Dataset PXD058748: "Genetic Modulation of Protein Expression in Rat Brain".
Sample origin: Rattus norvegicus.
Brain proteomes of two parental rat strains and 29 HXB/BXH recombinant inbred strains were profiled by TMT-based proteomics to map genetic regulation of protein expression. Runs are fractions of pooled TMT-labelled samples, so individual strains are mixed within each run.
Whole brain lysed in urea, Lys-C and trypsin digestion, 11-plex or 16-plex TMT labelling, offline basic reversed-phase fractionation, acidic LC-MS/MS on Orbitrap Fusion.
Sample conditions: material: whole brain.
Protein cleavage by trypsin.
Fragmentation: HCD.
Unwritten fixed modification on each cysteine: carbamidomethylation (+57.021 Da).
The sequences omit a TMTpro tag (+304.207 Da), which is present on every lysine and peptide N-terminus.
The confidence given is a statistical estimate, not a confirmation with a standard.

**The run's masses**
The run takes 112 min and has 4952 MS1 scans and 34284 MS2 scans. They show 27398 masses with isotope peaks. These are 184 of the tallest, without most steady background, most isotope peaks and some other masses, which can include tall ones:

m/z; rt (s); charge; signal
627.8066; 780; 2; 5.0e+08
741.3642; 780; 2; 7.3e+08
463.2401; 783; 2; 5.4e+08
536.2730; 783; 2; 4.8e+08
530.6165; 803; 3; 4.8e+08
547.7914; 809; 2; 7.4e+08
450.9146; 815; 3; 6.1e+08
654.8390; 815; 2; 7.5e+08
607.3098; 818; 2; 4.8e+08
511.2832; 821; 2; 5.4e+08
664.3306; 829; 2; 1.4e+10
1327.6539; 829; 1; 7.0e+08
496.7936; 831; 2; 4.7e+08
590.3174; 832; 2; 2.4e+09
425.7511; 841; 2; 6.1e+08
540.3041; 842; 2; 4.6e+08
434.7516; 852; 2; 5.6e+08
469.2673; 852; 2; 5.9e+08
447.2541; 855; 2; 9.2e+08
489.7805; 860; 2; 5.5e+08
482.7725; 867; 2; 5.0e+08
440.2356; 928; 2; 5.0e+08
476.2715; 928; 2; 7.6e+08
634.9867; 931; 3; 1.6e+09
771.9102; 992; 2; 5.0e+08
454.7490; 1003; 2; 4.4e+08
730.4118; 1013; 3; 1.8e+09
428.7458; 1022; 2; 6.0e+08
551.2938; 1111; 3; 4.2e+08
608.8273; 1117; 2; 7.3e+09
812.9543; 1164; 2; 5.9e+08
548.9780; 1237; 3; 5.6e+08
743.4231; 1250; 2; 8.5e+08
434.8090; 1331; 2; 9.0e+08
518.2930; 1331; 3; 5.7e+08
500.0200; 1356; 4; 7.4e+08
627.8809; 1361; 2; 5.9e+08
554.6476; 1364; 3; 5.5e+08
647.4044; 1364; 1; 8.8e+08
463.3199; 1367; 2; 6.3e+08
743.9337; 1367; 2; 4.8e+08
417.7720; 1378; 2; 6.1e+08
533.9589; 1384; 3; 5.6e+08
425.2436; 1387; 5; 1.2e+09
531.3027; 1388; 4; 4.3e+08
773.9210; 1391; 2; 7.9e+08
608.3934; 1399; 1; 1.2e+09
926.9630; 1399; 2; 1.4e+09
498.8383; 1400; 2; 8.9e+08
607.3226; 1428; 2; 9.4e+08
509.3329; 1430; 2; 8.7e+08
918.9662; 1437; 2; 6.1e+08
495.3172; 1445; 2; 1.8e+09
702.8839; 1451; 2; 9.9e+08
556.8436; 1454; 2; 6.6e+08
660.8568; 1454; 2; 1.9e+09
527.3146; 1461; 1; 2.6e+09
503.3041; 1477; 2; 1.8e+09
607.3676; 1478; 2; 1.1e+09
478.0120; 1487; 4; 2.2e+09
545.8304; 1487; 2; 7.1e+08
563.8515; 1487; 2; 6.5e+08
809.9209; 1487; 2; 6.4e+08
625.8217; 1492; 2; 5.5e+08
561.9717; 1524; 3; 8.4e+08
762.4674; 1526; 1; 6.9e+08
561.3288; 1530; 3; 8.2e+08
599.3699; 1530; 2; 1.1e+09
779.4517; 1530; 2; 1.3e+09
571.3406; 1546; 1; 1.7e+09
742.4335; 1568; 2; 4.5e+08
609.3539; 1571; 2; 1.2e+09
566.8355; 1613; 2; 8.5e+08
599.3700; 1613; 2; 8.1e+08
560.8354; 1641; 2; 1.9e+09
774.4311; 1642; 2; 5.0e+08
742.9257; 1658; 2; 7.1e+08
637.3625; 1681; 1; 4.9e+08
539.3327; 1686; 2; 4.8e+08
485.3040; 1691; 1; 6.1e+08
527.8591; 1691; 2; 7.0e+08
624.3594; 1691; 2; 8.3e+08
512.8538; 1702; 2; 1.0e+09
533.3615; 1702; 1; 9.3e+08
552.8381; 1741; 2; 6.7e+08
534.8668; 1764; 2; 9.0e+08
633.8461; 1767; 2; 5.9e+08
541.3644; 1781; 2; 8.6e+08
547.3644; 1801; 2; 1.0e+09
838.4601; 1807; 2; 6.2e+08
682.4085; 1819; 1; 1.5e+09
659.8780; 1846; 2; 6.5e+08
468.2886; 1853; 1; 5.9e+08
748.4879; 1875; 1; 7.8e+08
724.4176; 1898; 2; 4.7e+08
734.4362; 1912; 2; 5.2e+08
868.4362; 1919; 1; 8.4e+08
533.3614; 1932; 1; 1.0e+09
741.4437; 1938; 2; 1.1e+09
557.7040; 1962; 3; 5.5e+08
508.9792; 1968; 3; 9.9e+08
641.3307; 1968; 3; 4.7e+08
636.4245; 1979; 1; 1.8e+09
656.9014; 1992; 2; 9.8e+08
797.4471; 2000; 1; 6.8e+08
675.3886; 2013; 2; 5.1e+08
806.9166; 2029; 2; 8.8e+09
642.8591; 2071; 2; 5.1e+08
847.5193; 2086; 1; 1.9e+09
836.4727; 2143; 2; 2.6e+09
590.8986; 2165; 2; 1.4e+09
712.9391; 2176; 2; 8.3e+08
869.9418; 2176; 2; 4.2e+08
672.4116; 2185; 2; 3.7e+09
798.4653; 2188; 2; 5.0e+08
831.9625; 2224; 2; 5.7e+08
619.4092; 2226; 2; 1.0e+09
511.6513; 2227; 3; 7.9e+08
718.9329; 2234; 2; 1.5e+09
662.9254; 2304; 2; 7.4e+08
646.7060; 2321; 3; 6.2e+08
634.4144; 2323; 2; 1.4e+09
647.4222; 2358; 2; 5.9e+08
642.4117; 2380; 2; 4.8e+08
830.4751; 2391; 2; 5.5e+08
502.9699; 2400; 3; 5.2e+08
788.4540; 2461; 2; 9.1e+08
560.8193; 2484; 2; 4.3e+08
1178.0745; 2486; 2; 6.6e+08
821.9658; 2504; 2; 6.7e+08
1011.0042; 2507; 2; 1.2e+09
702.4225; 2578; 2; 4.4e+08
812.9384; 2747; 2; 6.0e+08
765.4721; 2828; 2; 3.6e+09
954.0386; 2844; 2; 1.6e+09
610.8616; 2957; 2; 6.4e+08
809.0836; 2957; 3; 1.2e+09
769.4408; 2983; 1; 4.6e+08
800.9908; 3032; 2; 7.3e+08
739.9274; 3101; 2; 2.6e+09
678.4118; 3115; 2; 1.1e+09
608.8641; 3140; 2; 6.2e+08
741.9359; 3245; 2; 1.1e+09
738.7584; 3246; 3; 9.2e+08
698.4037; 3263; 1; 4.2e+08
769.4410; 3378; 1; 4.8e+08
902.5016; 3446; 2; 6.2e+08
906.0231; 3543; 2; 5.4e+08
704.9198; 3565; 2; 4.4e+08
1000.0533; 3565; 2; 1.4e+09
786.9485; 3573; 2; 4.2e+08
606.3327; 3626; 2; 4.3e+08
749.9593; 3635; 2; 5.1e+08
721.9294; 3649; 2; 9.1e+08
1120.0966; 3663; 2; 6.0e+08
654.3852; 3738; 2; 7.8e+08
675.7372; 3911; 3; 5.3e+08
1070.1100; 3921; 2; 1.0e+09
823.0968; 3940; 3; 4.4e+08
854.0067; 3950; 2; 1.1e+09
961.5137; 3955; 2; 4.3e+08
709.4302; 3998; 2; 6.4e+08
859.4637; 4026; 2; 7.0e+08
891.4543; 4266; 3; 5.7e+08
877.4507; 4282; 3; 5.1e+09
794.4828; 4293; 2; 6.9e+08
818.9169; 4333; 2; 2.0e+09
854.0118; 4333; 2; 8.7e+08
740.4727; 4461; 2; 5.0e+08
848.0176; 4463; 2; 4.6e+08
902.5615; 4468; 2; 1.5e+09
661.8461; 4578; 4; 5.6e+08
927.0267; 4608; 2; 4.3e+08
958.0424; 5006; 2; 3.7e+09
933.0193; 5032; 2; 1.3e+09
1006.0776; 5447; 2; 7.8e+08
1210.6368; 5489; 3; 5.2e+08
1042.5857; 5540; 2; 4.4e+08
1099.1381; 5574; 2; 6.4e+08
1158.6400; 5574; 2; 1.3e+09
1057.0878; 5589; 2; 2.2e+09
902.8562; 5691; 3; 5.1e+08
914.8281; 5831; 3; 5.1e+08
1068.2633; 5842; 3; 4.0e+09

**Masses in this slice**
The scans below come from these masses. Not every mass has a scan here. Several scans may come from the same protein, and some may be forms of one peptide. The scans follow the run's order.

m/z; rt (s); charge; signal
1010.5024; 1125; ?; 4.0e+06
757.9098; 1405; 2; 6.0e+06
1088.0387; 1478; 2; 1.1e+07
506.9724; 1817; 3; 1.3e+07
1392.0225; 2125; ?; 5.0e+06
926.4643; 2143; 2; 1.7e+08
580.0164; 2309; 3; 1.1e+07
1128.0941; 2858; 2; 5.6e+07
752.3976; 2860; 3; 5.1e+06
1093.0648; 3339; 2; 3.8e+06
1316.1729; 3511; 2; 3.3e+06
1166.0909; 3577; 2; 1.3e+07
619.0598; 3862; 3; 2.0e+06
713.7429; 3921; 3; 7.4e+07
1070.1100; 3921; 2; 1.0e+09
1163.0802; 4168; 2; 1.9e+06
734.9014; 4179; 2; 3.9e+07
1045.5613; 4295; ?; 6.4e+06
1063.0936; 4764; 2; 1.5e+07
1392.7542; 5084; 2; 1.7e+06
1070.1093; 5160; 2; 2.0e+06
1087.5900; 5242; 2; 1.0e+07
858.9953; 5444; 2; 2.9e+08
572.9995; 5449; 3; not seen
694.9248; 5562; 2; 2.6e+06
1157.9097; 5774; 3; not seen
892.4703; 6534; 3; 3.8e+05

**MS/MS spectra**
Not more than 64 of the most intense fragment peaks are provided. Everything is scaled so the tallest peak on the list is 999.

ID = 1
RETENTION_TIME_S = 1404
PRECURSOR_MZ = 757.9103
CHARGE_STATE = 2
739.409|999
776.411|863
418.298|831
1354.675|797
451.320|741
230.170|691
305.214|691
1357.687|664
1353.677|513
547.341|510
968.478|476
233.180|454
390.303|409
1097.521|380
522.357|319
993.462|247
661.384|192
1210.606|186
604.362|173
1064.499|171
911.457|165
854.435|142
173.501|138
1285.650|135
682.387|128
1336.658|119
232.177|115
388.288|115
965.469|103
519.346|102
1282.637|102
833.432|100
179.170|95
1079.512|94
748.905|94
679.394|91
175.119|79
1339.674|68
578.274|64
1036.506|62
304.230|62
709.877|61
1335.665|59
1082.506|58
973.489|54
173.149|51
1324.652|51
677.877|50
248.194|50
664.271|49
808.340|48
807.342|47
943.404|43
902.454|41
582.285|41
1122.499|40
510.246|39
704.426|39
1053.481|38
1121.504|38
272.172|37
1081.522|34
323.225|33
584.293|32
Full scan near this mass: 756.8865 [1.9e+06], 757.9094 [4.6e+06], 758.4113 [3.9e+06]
Match: LEGGDGCAK - 99%
Identified fragments: 451.320: y1, 522.357: y2, 682.387: y3, 739.409: y4, 854.435: y5, 911.457: y6, 968.478: y7, 1097.521: y8, 418.298: b1, 547.341: b2, 604.362: b3, 661.384: b4, 776.411: b5, 833.432: b6, 993.462: b7, 1064.499: b8, 1079.512: y8-H2O, 390.303: a1, 519.346: a2, 965.469: a7, 1036.506: a8, 748.905: p-H2O²⁺, 305.214: whole tag

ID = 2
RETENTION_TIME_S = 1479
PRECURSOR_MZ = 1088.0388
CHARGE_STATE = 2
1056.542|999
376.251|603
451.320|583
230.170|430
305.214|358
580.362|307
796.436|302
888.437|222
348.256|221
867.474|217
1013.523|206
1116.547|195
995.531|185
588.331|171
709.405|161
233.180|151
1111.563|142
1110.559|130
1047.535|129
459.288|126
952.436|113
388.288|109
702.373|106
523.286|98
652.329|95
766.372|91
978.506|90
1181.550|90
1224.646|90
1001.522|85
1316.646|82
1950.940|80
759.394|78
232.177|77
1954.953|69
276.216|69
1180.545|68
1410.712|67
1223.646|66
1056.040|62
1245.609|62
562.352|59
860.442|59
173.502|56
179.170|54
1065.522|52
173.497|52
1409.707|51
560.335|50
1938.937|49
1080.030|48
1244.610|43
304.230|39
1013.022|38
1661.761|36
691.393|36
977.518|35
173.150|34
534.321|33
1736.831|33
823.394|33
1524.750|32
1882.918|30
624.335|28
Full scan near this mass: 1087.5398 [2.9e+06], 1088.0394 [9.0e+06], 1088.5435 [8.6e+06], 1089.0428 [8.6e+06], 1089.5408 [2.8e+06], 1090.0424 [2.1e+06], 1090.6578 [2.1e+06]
Match: AM[Oxidation]ENGEIDQASEEK - 99%
Identified fragments: 451.320: y1, 580.362: y2, 709.405: y3, 796.436: y4, 867.474: y5, 995.531: y6, 1110.559: y7, 1223.646: y8, 1409.707: y10, 376.251: b1, 523.286: b2, 652.329: b3, 766.372: b4, 823.394: b5, 952.436: b6, 1065.522: b7, 1180.545: b8, 562.352: y2-H2O, 691.393: y3-H2O, 977.518: y6-H2O, 978.506: y6-NH3, 459.288: b2-CH4SO, 588.331: b3-CH4SO, 702.373: b4-CH4SO, 759.394: b5-CH4SO, 888.437: b6-CH4SO, 1001.522: b7-CH4SO, 1116.547: b8-CH4SO, 1244.610: b9-CH4SO, 348.256: a1, 624.335: a3, 1056.040: p-CH4SO²⁺, 305.214: whole tag, 1111.563: y7 isotope, 1181.550: b8 isotope, 1224.646: y8 isotope, 1245.609: b9-CH4SO isotope, 1410.712: y10 isotope

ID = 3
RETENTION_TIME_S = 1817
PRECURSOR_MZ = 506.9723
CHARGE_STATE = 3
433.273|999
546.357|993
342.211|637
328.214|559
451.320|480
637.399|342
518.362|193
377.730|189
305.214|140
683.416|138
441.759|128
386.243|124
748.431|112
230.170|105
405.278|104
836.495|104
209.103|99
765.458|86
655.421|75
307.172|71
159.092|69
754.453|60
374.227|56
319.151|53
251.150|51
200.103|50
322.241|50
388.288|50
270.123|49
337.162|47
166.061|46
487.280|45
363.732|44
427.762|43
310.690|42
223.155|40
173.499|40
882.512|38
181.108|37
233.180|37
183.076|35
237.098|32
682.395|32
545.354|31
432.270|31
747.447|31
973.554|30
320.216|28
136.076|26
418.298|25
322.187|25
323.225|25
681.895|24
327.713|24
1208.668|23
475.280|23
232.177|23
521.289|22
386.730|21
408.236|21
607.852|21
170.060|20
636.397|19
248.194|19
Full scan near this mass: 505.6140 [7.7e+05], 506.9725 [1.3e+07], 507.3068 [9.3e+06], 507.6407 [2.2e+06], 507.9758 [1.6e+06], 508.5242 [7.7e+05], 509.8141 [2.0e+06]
Match: QIHAQWK - 99%
Identified fragments: 451.320: y1, 637.399: y2, 765.458: y3, 836.495: y4, 973.554: y5, 487.280: y5²⁺, 433.273: b1, 546.357: b2, 683.416: b3, 342.211: b3²⁺, 754.453: b4, 377.730: b4²⁺, 882.512: b5, 441.759: b5²⁺, 310.690: y2-NH3²⁺, 747.447: y3-H2O, 748.431: y3-NH3, 405.278: a1, 518.362: a2, 655.421: a3, 181.108: internal HA-CO, 200.103: internal AQ, 209.103: internal HA, 223.155: internal IH-CO, 251.150: internal IH, 322.187: internal IHA, 337.162: internal HAQ, 159.092: imm W, 305.214: whole tag

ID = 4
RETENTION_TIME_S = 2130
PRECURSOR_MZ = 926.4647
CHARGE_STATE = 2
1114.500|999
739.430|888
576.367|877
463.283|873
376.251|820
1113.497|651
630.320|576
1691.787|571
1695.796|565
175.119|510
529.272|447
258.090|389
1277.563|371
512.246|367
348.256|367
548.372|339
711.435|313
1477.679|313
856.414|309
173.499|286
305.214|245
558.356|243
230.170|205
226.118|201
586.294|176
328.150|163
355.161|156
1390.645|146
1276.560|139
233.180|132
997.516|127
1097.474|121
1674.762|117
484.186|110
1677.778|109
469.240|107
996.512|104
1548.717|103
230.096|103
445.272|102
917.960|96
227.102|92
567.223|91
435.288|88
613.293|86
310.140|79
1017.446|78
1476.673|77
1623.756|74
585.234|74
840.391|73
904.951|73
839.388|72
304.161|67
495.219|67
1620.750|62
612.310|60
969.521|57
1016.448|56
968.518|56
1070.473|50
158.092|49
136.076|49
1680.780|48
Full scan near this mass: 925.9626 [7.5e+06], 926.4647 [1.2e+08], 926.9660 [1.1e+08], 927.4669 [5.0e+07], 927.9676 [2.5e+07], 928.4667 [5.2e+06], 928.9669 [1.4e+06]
Match: ASLYPCPETPQER - 99%
Identified fragments: 175.119: y1, 304.161: y2, 529.272: y4, 630.320: y5, 856.414: y7, 1016.448: y8, 1113.497: y9, 1276.560: y10, 1476.673: y12, 376.251: b1, 463.283: b2, 576.367: b3, 739.430: b4, 996.512: b6, 158.092: y1-NH3, 512.246: y4-NH3, 612.310: y5-H2O, 613.293: y5-NH3, 839.388: y7-NH3, 445.272: b2-H2O, 558.356: b3-H2O, 348.256: a1, 435.288: a2, 548.372: a3, 711.435: a4, 968.518: a6, 226.118: internal PQ, 227.102: internal PE, 230.096: internal PC-CO, 258.090: internal PC, 310.140: internal PET-H2O, 328.150: internal PET, 355.161: internal PQE, 484.186: internal PCPE, 585.234: internal PCPET, 136.076: imm Y, 305.214: whole tag, 840.391: y7-NH3 isotope, 969.521: a6 isotope, 997.516: b6 isotope

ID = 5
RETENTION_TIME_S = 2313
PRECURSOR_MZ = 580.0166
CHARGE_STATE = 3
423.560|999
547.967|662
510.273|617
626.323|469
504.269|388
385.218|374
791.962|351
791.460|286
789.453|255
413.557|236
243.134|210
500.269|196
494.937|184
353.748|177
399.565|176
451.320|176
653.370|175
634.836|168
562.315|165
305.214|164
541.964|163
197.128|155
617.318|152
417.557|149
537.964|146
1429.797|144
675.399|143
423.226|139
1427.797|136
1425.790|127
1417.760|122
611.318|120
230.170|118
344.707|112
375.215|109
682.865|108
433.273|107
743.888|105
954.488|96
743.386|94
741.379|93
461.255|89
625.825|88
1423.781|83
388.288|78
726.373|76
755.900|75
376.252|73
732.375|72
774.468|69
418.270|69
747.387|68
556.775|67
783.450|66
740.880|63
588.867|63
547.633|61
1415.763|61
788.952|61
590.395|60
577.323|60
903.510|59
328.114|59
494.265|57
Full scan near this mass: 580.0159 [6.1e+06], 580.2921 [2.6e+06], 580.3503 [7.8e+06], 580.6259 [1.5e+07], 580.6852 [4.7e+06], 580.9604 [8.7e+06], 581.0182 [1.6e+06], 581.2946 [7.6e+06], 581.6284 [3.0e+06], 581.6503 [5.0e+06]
Match: QELVEEVRK - 90%
Identified fragments: 451.320: y1, 353.748: y3²⁺, 418.270: y4²⁺, 588.867: y7²⁺, 433.273: b1, 562.315: b2, 675.399: b3, 774.468: b4, 903.510: b5, 590.395: y2-NH3, 305.214: whole tag

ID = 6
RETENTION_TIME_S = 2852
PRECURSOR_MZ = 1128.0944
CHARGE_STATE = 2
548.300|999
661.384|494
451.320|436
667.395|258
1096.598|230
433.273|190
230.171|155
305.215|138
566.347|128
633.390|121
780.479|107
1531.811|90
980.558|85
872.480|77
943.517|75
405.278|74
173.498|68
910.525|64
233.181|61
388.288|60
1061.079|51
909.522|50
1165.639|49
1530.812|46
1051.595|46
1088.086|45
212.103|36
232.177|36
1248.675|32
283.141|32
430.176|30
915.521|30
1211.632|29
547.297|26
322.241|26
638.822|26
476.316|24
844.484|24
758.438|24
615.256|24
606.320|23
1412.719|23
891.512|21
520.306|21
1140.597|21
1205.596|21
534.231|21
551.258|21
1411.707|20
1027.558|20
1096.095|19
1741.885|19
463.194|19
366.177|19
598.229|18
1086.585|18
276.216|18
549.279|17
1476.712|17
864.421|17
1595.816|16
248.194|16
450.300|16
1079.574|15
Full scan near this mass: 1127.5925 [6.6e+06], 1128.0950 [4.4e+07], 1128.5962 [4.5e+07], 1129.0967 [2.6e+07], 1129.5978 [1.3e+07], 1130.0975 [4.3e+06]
Match: QDLPNAM[Oxidation]NAAEITDK - 99%
Identified fragments: 451.320: y1, 566.347: y2, 667.395: y3, 780.479: y4, 909.522: y5, 980.558: y6, 1051.595: y7, 1165.639: y8, 433.273: b1, 548.300: b2, 661.384: b3, 758.438: b4, 872.480: b5, 943.517: b6, 891.512: y5-H2O, 1248.675: y9-CH4SO, 1530.812: y12-CH4SO, 1140.597: b8-CH4SO, 1211.632: b9-CH4SO, 1411.707: b11-CH4SO, 405.278: a1, 520.306: a2, 633.390: a3, 844.484: a5, 915.521: a6, 1096.095: p-CH4SO²⁺, 212.103: internal PN, 283.141: internal PNA, 430.176: internal PNAM[Oxidation], 615.256: internal PNAM[Oxidation]NA, 305.215: whole tag, 1412.719: b11-CH4SO isotope

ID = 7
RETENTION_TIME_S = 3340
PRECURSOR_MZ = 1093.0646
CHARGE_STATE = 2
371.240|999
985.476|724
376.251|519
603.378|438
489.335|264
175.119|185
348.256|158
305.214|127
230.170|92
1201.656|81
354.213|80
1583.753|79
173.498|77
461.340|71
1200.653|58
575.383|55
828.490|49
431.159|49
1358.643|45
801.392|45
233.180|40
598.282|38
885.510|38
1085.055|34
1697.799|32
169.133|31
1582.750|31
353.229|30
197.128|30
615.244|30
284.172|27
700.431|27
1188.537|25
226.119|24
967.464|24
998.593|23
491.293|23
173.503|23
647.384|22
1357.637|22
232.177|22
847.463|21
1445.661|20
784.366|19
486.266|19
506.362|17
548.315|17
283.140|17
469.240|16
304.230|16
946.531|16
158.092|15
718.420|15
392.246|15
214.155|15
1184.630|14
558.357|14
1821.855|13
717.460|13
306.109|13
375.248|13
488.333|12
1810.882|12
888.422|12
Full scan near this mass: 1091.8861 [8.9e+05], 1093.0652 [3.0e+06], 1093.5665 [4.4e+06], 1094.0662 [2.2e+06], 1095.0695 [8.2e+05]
Match: AINPQGLSDPSPMSDPVR - 99%
Identified fragments: 175.119: y1, 371.240: y3, 486.266: y4, 801.392: y7, 888.422: y8, 985.476: y9, 1357.637: y13, 1582.750: y15, 376.251: b1, 489.335: b2, 603.378: b3, 700.431: b4, 828.490: b5, 885.510: b6, 998.593: b7, 1200.653: b9, 158.092: y1-NH3, 353.229: y3-H2O, 354.213: y3-NH3, 469.240: y4-NH3, 784.366: y7-NH3, 967.464: y9-H2O, 348.256: a1, 461.340: a2, 575.383: a3, 169.133: internal PV-CO, 197.128: internal PV, 226.119: internal PQ, 283.140: internal PQG, 431.159: internal PMSD, 598.282: internal PQGLSD, 615.244: internal PSPMSD, 305.214: whole tag, 1201.656: b9 isotope

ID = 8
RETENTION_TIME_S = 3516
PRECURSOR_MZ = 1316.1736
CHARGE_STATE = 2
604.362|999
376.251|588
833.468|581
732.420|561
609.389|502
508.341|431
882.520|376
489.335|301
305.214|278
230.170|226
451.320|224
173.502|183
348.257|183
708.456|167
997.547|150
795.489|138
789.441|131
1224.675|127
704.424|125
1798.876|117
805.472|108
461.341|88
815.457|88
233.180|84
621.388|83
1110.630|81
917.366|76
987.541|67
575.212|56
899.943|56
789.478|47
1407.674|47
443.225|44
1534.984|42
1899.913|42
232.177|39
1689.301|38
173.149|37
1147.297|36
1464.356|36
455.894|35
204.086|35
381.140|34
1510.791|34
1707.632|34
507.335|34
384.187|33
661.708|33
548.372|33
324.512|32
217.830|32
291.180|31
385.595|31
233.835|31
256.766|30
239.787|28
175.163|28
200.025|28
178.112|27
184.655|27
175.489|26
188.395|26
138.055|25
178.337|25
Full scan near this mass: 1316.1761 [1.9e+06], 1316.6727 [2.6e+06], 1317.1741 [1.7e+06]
Match: ALDQTPGSSMDNLDSSVTGK - 99%
Identified fragments: 451.320: y1, 508.341: y2, 609.389: y3, 708.456: y4, 795.489: y5, 882.520: y6, 997.547: y7, 1110.630: y8, 1224.675: y9, 1798.876: y15, 899.943: y15²⁺, 1899.913: y16, 376.251: b1, 489.335: b2, 604.362: b3, 732.420: b4, 833.468: b5, 987.541: b7, 1407.674: b11, 815.457: b5-H2O, 348.257: a1, 461.341: a2, 704.424: a4, 805.472: a5, 384.187: internal QTPG, 575.212: internal PGSSMD, 305.214: whole tag

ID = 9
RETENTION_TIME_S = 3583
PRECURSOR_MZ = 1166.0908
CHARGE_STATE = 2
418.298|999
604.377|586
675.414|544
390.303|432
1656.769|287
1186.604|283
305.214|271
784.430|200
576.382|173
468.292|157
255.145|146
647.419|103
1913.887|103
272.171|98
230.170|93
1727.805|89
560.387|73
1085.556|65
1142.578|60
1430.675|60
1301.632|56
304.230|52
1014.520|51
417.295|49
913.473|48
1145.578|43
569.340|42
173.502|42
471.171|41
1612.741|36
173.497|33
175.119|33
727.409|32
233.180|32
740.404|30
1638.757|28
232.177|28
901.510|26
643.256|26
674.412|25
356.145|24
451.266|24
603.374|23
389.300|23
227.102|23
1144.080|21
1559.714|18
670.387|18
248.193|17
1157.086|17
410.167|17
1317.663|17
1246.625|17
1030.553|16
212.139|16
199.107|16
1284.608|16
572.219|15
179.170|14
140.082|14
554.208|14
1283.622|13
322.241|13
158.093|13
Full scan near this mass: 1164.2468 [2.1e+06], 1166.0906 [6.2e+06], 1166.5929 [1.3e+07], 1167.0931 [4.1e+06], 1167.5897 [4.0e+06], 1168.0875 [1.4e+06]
Match: LWAPEEDTATEGGTTPVPR - 99%
Identified fragments: 175.119: y1, 272.171: y2, 468.292: y4, 569.340: y5, 670.387: y6, 727.409: y7, 784.430: y8, 913.473: y9, 1014.520: y10, 1085.556: y11, 1186.604: y12, 1301.632: y13, 1430.675: y14, 1559.714: y15, 1656.769: y16, 1727.805: y17, 1913.887: y18, 418.298: b1, 604.377: b2, 675.414: b3, 901.510: b5, 1030.553: b6, 1145.578: b7, 1246.625: b8, 1317.663: b9, 158.093: y1-NH3, 255.145: y2-NH3, 451.266: y4-NH3, 1283.622: y13-H2O, 1284.608: y13-NH3, 1638.757: y16-H2O, 390.303: a1, 576.382: a2, 647.419: a3, 1157.086: p-H2O²⁺, 199.107: internal TP, 227.102: internal PE, 356.145: internal PEE, 471.171: internal PEED, 572.219: internal PEEDT, 643.256: internal PEEDTA, 305.214: whole tag

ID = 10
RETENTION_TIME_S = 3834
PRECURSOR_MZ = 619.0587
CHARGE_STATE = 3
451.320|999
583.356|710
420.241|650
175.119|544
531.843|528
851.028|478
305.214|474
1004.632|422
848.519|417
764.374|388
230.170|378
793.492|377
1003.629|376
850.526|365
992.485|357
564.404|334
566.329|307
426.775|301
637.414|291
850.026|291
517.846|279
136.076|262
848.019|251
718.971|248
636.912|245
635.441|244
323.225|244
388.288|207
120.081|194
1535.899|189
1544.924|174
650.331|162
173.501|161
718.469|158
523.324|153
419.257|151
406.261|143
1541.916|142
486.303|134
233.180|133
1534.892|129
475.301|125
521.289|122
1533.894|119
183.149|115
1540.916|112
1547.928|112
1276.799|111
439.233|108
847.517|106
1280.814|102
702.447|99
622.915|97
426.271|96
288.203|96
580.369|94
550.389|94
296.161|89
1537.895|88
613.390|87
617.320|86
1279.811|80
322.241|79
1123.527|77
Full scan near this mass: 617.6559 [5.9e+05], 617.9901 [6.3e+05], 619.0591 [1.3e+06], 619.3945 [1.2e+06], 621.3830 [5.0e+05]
Match: DKPLPIPPTLR - 99%
Identified fragments: 175.119: y1, 288.203: y2, 486.303: y4, 583.356: y5, 793.492: y7, 1003.629: y9, 718.469: y10²⁺, 420.241: b1, 426.775: b2²⁺, 475.301: b3²⁺, 531.843: b4²⁺, 580.369: b5²⁺, 636.912: b6²⁺, 566.329: y5-NH3, 613.390: p-NH3³⁺, 296.161: internal PPT, 305.214: whole tag, 637.414: b6²⁺ isotope, 718.971: y10²⁺ isotope, 1004.632: y9 isotope

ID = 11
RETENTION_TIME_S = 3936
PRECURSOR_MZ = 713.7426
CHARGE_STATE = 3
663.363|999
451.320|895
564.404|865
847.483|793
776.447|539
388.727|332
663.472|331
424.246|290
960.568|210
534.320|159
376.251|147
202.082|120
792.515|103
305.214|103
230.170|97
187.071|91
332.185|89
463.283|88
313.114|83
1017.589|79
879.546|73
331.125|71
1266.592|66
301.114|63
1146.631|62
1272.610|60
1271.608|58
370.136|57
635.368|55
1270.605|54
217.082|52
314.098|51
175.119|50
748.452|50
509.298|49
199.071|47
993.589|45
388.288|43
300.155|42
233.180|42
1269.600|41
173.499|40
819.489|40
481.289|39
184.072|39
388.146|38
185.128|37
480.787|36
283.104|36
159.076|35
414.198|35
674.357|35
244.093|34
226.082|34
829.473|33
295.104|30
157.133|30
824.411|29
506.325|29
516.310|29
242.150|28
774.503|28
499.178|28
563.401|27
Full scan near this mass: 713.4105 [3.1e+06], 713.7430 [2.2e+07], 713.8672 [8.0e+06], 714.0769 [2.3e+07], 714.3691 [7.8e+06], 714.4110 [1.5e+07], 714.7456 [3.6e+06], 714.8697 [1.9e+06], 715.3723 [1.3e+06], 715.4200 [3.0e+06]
Match: ASAELALGENSEVLK - 99%
Identified fragments: 451.320: y1, 564.404: y2, 663.472: y3, 792.515: y4, 879.546: y5, 993.589: y6, 376.251: b1, 463.283: b2, 534.320: b3, 663.363: b4, 776.447: b5, 847.483: b6, 960.568: b7, 1017.589: b8, 1146.631: b9, 774.503: y4-H2O, 516.310: b3-H2O, 829.473: b6-H2O, 506.325: a3, 635.368: a4, 748.452: a5, 819.489: a6, 157.133: internal LA-CO, 159.076: internal SA, 184.072: internal NS-H2O, 185.128: internal LA, 187.071: internal GE, 199.071: internal SE-H2O, 202.082: internal NS, 217.082: internal SE, 226.082: internal EN-H2O, 242.150: internal ALG, 244.093: internal EN, 283.104: internal GEN-H2O, 300.155: internal LGE, 301.114: internal GEN, 313.114: internal ENS-H2O, 331.125: internal ENS, 388.146: internal GENS, 414.198: internal LGEN, 305.214: whole tag

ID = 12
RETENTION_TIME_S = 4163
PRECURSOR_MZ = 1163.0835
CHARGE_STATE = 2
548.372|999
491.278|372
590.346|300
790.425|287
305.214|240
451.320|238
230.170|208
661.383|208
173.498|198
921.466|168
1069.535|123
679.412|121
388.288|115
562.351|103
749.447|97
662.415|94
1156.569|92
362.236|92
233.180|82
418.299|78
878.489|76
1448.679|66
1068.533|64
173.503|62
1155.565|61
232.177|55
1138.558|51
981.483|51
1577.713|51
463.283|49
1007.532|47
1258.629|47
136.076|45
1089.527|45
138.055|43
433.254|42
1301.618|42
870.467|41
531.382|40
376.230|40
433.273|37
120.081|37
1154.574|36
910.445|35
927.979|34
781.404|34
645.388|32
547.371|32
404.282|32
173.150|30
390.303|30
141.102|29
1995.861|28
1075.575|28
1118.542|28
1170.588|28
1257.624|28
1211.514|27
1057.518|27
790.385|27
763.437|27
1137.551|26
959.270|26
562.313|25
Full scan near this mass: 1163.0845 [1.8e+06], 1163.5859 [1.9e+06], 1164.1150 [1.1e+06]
Match: GEVAEMFSYEESNPK - 99%
Identified fragments: 451.320: y1, 548.372: y2, 662.415: y3, 749.447: y4, 878.489: y5, 1007.532: y6, 1170.588: y7, 1257.624: y8, 362.236: b1, 491.278: b2, 590.346: b3, 661.383: b4, 790.425: b5, 921.466: b6, 1068.533: b7, 1155.565: b8, 645.388: y3-NH3, 1137.551: b8-H2O, 463.283: a2, 562.351: a3, 1154.574: p-NH3²⁺, 120.081: imm F, 136.076: imm Y, 305.214: whole tag

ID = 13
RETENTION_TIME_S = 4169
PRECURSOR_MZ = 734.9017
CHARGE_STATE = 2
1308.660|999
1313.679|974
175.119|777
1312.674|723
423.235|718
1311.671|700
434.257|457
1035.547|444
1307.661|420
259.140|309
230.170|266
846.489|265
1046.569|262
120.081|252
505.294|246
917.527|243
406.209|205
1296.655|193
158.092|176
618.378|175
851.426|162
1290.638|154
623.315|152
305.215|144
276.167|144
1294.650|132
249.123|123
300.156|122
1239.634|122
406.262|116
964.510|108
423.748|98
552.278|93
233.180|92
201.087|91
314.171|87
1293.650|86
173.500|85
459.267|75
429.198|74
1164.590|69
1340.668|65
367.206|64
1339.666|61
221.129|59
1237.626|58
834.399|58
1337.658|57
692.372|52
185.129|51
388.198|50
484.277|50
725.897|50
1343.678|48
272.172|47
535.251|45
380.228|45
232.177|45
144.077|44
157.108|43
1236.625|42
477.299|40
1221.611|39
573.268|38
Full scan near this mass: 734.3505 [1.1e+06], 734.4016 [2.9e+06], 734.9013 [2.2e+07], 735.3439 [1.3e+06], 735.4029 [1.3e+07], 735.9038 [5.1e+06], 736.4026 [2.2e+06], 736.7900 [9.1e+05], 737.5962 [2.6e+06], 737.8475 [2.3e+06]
Match: EALDLAEFTR - 99%
Identified fragments: 175.119: y1, 276.167: y2, 423.235: y3, 552.278: y4, 623.315: y5, 851.426: y7, 964.510: y8, 1035.547: y9, 434.257: b1, 505.294: b2, 618.378: b3, 846.489: b5, 917.527: b6, 1046.569: b7, 157.108: y1-H2O, 158.092: y1-NH3, 259.140: y2-NH3, 406.209: y3-NH3, 535.251: y4-NH3, 834.399: y7-NH3, 406.262: a1, 477.299: a2, 725.897: p-H2O²⁺, 185.129: internal AL, 201.087: internal AE, 221.129: internal FT-CO, 249.123: internal FT, 300.156: internal ALD, 314.171: internal LAE, 429.198: internal DLAE, 120.081: imm F, 305.215: whole tag

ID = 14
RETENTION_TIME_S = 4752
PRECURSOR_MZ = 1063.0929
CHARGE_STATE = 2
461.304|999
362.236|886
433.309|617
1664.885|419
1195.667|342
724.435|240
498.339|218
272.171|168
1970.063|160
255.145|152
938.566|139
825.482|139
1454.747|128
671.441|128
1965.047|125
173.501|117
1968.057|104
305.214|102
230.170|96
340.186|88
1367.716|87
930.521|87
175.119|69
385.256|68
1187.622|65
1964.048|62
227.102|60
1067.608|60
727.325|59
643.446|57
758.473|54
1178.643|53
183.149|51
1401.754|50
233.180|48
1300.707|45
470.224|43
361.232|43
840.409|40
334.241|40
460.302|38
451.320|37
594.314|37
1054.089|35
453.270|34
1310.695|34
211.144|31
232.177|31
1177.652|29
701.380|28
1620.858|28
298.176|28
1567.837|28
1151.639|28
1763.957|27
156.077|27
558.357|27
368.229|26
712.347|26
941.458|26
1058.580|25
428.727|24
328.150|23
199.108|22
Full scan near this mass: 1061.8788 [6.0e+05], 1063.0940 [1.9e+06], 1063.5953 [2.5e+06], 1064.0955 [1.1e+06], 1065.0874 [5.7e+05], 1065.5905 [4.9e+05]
Match: GVPLSGDQEITPELLPR - 99%
Identified fragments: 175.119: y1, 272.171: y2, 385.256: y3, 498.339: y4, 724.435: y6, 825.482: y7, 938.566: y8, 1067.608: y9, 1195.667: y10, 1310.695: y11, 1367.716: y12, 1454.747: y13, 1567.837: y14, 1664.885: y15, 1763.957: y16, 362.236: b1, 461.304: b2, 558.357: b3, 671.441: b4, 758.473: b5, 930.521: b7, 1058.580: b8, 1187.622: b9, 1300.707: b10, 1401.754: b11, 255.145: y2-NH3, 368.229: y3-NH3, 1177.652: y10-H2O, 1178.643: y10-NH3, 334.241: a1, 433.309: a2, 643.446: a4, 1054.089: p-H2O²⁺, 183.149: internal PL-CO, 199.108: internal TP, 211.144: internal PL, 227.102: internal PE, 298.176: internal PLS, 328.150: internal TPE, 340.186: internal PEL, 453.270: internal PELL, 470.224: internal PLSGD, 305.214: whole tag

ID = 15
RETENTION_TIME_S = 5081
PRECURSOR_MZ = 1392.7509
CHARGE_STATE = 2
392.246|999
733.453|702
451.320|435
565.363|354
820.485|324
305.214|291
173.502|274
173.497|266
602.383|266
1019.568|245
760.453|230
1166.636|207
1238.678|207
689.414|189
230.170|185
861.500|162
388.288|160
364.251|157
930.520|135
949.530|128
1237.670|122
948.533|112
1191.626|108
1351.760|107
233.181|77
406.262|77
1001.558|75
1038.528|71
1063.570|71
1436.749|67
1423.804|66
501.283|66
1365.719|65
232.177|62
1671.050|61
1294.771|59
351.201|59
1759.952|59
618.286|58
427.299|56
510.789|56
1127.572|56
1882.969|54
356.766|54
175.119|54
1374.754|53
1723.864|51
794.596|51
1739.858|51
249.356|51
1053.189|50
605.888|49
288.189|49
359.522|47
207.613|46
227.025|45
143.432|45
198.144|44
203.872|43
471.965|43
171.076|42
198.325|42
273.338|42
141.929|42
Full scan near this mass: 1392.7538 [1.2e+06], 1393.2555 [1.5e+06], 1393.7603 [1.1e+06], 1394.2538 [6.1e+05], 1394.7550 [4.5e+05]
Match: SPLSATSAFAIATAGANESPANK - 99%
Identified fragments: 451.320: y1, 565.363: y2, 733.453: y4, 820.485: y5, 949.530: y6, 1063.570: y7, 1191.626: y9, 392.246: b1, 602.383: b3, 689.414: b4, 760.453: b5, 861.500: b6, 948.533: b7, 1019.568: b8, 1166.636: b9, 1237.670: b10, 930.520: b7-H2O, 1001.558: b8-H2O, 364.251: a1, 305.214: whole tag

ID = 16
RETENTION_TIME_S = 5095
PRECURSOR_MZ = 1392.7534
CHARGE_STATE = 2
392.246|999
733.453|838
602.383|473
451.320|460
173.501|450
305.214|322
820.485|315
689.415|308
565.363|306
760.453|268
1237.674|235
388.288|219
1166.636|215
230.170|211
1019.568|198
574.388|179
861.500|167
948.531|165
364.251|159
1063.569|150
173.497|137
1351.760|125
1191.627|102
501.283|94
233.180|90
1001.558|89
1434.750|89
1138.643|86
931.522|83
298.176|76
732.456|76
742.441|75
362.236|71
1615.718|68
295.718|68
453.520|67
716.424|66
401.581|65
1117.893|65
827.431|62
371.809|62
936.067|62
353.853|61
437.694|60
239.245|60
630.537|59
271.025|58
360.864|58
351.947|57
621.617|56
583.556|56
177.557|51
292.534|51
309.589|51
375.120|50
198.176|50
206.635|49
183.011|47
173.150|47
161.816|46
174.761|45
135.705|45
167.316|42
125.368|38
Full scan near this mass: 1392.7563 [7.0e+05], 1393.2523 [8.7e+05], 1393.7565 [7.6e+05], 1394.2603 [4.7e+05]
Same precursor as scan 15 and at about the same time. Shared peaks include that scan's b9, b10, y1, y2, y4, y5, y7 and y9.
Match: SPLSATSAFAIATAGANESPANK - 99%
Identified fragments: 451.320: y1, 565.363: y2, 733.453: y4, 820.485: y5, 1063.569: y7, 1191.627: y9, 1434.750: y12, 392.246: b1, 602.383: b3, 689.415: b4, 760.453: b5, 861.500: b6, 948.531: b7, 1019.568: b8, 1166.636: b9, 1237.674: b10, 716.424: y4-NH3, 931.522: y6-H2O, 742.441: b5-H2O, 1001.558: b8-H2O, 364.251: a1, 574.388: a3, 732.456: a5, 1138.643: a9, 298.176: internal PLS, 305.214: whole tag

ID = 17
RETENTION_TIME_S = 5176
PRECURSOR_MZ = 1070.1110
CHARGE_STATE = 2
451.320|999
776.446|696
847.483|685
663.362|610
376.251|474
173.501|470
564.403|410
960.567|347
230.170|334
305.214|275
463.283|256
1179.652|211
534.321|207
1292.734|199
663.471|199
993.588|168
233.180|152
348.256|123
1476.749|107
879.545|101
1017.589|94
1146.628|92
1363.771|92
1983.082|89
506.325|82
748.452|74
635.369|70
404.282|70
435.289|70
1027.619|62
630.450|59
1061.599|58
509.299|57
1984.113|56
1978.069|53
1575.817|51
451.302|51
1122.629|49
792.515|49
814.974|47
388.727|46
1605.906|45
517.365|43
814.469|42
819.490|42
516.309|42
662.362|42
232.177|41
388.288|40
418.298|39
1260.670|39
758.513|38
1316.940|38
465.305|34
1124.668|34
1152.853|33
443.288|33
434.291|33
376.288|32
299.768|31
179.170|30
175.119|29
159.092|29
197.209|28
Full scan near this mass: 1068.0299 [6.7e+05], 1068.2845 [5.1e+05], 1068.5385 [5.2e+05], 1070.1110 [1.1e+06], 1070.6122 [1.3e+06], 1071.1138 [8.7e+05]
Same neutral mass as scan 11, at another charge, but 21 min later. The peaks in common include scan 11's b8, b9, y1, y2, y3, y4, y5 and y6.
Match: ASAELALGENSEVLK - 99%
Identified fragments: 451.320: y1, 564.403: y2, 663.471: y3, 792.515: y4, 879.545: y5, 993.588: y6, 1122.629: y7, 1179.652: y8, 1292.734: y9, 1363.771: y10, 1605.906: y12, 376.251: b1, 463.283: b2, 534.321: b3, 663.362: b4, 776.446: b5, 847.483: b6, 960.567: b7, 1017.589: b8, 1146.628: b9, 1260.670: b10, 1476.749: b12, 1575.817: b13, 434.291: y1-NH3, 516.309: b3-H2O, 348.256: a1, 435.289: a2, 506.325: a3, 635.369: a4, 748.452: a5, 819.490: a6, 1061.599: p-NH3²⁺, 305.214: whole tag

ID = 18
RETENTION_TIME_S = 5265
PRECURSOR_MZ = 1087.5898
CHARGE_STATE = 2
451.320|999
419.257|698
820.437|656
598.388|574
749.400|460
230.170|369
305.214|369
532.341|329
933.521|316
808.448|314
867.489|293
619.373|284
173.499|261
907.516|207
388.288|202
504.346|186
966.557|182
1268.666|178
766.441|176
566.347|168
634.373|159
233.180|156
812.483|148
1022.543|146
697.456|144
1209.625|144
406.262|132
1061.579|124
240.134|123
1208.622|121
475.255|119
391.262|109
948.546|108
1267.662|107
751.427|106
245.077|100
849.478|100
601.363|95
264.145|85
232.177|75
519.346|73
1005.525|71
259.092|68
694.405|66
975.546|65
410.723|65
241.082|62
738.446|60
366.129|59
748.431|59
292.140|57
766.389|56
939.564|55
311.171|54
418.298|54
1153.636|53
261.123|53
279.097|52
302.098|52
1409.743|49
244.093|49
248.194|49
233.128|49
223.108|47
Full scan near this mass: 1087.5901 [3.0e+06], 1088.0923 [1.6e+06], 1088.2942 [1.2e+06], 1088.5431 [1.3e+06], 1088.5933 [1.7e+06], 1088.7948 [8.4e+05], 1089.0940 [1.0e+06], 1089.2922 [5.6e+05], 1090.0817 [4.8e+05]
Match: NISFTVWDVGGQDK - 99%
Identified fragments: 451.320: y1, 566.347: y2, 694.405: y3, 751.427: y4, 808.448: y5, 907.516: y6, 1022.543: y7, 1208.622: y8, 419.257: b1, 532.341: b2, 619.373: b3, 766.441: b4, 867.489: b5, 966.557: b6, 1267.662: b8, 1005.525: y7-NH3, 601.363: b3-H2O, 748.431: b4-H2O, 849.478: b5-H2O, 948.546: b6-H2O, 391.262: a1, 504.346: a2, 738.446: a4, 244.093: internal QD, 305.214: whole tag, 1209.625: y8 isotope

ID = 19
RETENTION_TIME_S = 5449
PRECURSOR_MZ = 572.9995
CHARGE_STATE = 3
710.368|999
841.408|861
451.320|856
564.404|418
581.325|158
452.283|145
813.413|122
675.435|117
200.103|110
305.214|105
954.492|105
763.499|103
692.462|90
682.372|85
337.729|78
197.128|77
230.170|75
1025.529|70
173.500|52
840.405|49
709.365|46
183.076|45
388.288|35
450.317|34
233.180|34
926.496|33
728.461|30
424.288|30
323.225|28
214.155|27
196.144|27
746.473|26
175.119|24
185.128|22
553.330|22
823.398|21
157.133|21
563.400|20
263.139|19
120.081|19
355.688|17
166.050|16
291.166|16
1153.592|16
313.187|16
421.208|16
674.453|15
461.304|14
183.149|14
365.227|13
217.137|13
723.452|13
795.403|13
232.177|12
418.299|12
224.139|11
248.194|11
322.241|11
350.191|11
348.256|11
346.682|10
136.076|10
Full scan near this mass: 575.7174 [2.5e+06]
Match: FEEMIAQIK - 99%
Identified fragments: 451.320: y1, 564.404: y2, 692.462: y3, 763.499: y4, 452.283: b1, 581.325: b2, 710.368: b3, 841.408: b4, 954.492: b5, 1025.529: b6, 1153.592: b7, 674.453: y3-H2O, 675.435: y3-NH3, 746.473: y4-NH3, 823.398: b4-H2O, 424.288: a1, 553.330: a2, 682.372: a3, 813.413: a4, 926.496: a5, 157.133: internal IA-CO, 185.128: internal IA, 200.103: internal AQ, 313.187: internal IAQ, 120.081: imm F, 305.214: whole tag

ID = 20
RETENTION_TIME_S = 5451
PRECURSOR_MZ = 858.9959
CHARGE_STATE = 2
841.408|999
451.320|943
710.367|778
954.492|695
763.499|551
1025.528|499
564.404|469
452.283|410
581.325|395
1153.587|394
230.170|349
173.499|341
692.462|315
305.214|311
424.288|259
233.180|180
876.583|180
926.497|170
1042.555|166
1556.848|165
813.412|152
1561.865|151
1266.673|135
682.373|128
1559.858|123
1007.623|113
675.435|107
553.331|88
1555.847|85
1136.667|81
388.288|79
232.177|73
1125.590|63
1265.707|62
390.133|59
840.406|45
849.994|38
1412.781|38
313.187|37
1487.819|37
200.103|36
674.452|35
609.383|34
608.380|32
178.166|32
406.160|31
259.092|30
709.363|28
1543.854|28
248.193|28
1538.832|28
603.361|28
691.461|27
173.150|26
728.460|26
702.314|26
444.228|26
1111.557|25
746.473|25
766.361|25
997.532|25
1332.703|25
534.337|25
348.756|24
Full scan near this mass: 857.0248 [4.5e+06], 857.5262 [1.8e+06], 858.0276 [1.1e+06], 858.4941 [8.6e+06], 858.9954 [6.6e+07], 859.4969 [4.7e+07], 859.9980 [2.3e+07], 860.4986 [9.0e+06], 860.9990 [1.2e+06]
Same neutral mass as scan 19, at another charge and at about the same time. Shared peaks include scan 19's b4, b5, b6, b7, y1, y2, y3 and y4.
Match: FEEMIAQIK - 99%
Identified fragments: 451.320: y1, 564.404: y2, 692.462: y3, 763.499: y4, 876.583: y5, 1007.623: y6, 1136.667: y7, 1265.707: y8, 452.283: b1, 581.325: b2, 710.367: b3, 841.408: b4, 954.492: b5, 1025.528: b6, 1153.587: b7, 1266.673: b8, 674.452: y3-H2O, 675.435: y3-NH3, 746.473: y4-NH3, 424.288: a1, 553.331: a2, 682.373: a3, 813.412: a4, 926.497: a5, 997.532: a6, 1125.590: a7, 849.994: p-H2O²⁺, 200.103: internal AQ, 259.092: internal EE, 313.187: internal IAQ, 390.133: internal EEM, 444.228: internal MIAQ, 305.214: whole tag

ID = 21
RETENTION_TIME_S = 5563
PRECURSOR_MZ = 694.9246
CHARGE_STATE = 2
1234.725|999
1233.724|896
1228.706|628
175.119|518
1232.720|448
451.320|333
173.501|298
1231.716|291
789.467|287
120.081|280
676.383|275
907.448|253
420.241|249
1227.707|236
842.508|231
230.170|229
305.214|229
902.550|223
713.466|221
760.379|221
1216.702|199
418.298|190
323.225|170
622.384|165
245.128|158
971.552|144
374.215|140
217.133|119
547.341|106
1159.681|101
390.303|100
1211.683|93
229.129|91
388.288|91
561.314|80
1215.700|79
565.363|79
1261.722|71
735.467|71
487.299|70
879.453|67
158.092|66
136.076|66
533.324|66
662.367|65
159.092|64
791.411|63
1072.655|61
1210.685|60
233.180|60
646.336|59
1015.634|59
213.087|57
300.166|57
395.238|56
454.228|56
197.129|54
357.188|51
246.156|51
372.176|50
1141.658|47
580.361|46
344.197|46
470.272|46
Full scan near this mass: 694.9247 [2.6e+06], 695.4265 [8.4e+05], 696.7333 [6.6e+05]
Match: LEELLLGAAR - 99%
Identified fragments: 175.119: y1, 246.156: y2, 374.215: y4, 487.299: y5, 713.466: y7, 842.508: y8, 971.552: y9, 418.298: b1, 547.341: b2, 676.383: b3, 789.467: b4, 902.550: b5, 1015.634: b6, 1072.655: b7, 158.092: y1-NH3, 229.129: y2-NH3, 300.166: y3-NH3, 357.188: y4-NH3, 470.272: y5-NH3, 390.303: a1, 372.176: internal EEL, 305.214: whole tag
Likely also present: DPENFPFVVLGNK (3+), giving 451.320: y1, 565.363: y2, 622.384: y3, 646.336: b3, 735.467: y4, 760.379: b4, 907.448: b5

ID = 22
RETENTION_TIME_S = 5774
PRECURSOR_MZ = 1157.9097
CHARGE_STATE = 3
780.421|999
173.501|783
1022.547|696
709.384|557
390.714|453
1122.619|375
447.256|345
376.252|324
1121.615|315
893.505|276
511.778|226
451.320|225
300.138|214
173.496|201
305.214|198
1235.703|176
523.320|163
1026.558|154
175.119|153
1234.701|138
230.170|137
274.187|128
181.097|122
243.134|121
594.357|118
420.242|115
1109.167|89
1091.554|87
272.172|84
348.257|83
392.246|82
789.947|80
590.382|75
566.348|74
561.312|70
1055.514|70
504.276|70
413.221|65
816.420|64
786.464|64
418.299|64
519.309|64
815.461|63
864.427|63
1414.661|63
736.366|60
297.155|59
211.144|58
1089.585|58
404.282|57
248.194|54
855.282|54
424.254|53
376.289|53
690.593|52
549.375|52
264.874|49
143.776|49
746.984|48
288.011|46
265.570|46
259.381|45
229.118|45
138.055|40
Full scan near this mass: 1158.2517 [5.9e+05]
Match: AFADALEVIPM[Oxidation]ALSENSGM[Oxidation]NPIQTMTEVR - 98%
Identified fragments: 175.119: y1, 274.187: y2, 504.276: y4, 736.366: y6, 864.427: y7, 376.252: b1, 523.320: b2, 594.357: b3, 709.384: b4, 780.421: b5, 893.505: b6, 1022.547: b7, 1121.615: b8, 1234.701: b9, 348.257: a1, 211.144: internal IP, 229.118: internal EV, 243.134: internal LE, 305.214: whole tag, 1122.619: b8 isotope, 1235.703: b9 isotope

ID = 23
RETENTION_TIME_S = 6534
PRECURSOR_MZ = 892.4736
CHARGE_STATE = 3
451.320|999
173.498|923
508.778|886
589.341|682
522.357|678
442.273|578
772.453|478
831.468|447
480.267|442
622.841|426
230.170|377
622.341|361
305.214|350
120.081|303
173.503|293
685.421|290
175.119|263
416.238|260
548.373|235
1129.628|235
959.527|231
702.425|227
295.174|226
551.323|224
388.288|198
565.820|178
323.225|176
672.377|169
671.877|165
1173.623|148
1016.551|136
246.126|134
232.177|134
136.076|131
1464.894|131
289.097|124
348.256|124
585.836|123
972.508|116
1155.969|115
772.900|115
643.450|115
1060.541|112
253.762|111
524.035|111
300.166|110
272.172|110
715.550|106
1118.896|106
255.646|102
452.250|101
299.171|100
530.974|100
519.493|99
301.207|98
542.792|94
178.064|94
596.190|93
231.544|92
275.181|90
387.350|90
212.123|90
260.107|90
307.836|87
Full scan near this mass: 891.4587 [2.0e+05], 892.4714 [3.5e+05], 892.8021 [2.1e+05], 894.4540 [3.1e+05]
Match: HFIEQGINVCLCQSYAK - 90%
Identified fragments: 451.320: y1, 522.357: y2, 685.421: y3, 772.453: y4, 1060.541: y6, 1173.623: y7, 442.273: b1, 589.341: b2, 295.174: b2²⁺, 702.425: b3, 831.468: b4, 416.238: b4²⁺, 959.527: b5, 480.267: b5²⁺, 1016.551: b6, 508.778: b6²⁺, 1129.628: b7, 622.341: b8²⁺, 671.877: b9²⁺, 260.107: internal VC, 289.097: internal CQ, 299.171: internal QGI, 120.081: imm F, 136.076: imm Y, 305.214: whole tag, 622.841: b8²⁺ isotope, 672.377: b9²⁺ isotope

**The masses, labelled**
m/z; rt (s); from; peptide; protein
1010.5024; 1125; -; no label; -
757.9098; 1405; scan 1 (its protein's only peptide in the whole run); LEGGDGCAK; Add1 (rests on one peptide)
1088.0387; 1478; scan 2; AM[Oxidation]ENGEIDQASEEK; Osbpl1a
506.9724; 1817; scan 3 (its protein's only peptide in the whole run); QIHAQWK; Folh1 (rests on one peptide)
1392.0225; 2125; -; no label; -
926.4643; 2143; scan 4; ASLYPCPETPQER; Atp6v0a1
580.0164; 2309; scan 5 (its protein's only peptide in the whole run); QELVEEVRK; Vasp (rests on one peptide)
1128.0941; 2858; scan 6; QDLPNAM[Oxidation]NAAEITDK; Arf1 (or a close relative)
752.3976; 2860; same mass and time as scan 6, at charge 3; QDLPNAM[Oxidation]NAAEITDK; Arf1 (or a close relative)
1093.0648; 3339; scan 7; AINPQGLSDPSPMSDPVR; Robo2
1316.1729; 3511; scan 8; ALDQTPGSSMDNLDSSVTGK; Robo2
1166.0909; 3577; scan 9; LWAPEEDTATEGGTTPVPR; Carmil2
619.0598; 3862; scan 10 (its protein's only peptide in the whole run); DKPLPIPPTLR; Cbl (rests on one peptide)
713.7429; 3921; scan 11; ASAELALGENSEVLK; Got2
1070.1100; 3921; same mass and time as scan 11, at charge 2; ASAELALGENSEVLK; Got2
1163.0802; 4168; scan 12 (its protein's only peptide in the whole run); GEVAEMFSYEESNPK; Hm13 (rests on one peptide)
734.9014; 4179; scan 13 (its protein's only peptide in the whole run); EALDLAEFTR; Fundc2 (rests on one peptide)
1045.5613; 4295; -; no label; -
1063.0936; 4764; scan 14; GVPLSGDQEITPELLPR; Sphk2
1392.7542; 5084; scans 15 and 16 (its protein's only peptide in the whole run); SPLSATSAFAIATAGANESPANK; Rasgrf1 (rests on one peptide)
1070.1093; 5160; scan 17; ASAELALGENSEVLK; Got2
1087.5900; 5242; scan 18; NISFTVWDVGGQDK; Arf1 (or a close relative)
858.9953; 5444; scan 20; FEEMIAQIK; Cct5
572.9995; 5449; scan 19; FEEMIAQIK; Cct5
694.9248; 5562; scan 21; LEELLLGAAR; Osbpl1a
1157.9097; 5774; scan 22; AFADALEVIPM[Oxidation]ALSENSGM[Oxidation]NPIQTMTEVR; Cct5
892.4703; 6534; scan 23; HFIEQGINVCLCQSYAK; Got2

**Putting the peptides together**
- Scans 2 and 21: 2 peptides of Oxysterol-binding protein-related protein 1 (Osbpl1a, Q8K4M9). These scans cover residues 141-150 and 880-893 of its 950 residues.
- Scans 6 and 18: 2 peptides of ADP-ribosylation factor 1 (Arf1, P84079). These scans cover residues 60-73 and 128-142 of its 181 residues. Each could also come from a close relative.
- Scans 7 and 8: 2 peptides of Roundabout guidance receptor 2 (Robo2, A0ABK0KW91). These scans cover residues 601-618 and 1281-1300 of its 1514 residues.
- Scans 11, 17 and 23: 2 peptides of Aspartate aminotransferase, mitochondrial (Got2, P00507). These scans cover residues 108-122 and 263-279 of its 430 residues.
- Scans 19, 20 and 22: 2 peptides of T-complex protein 1 subunit epsilon (Cct5, Q68FQ0). These scans cover residues 285-293 and 450-478 of its 541 residues.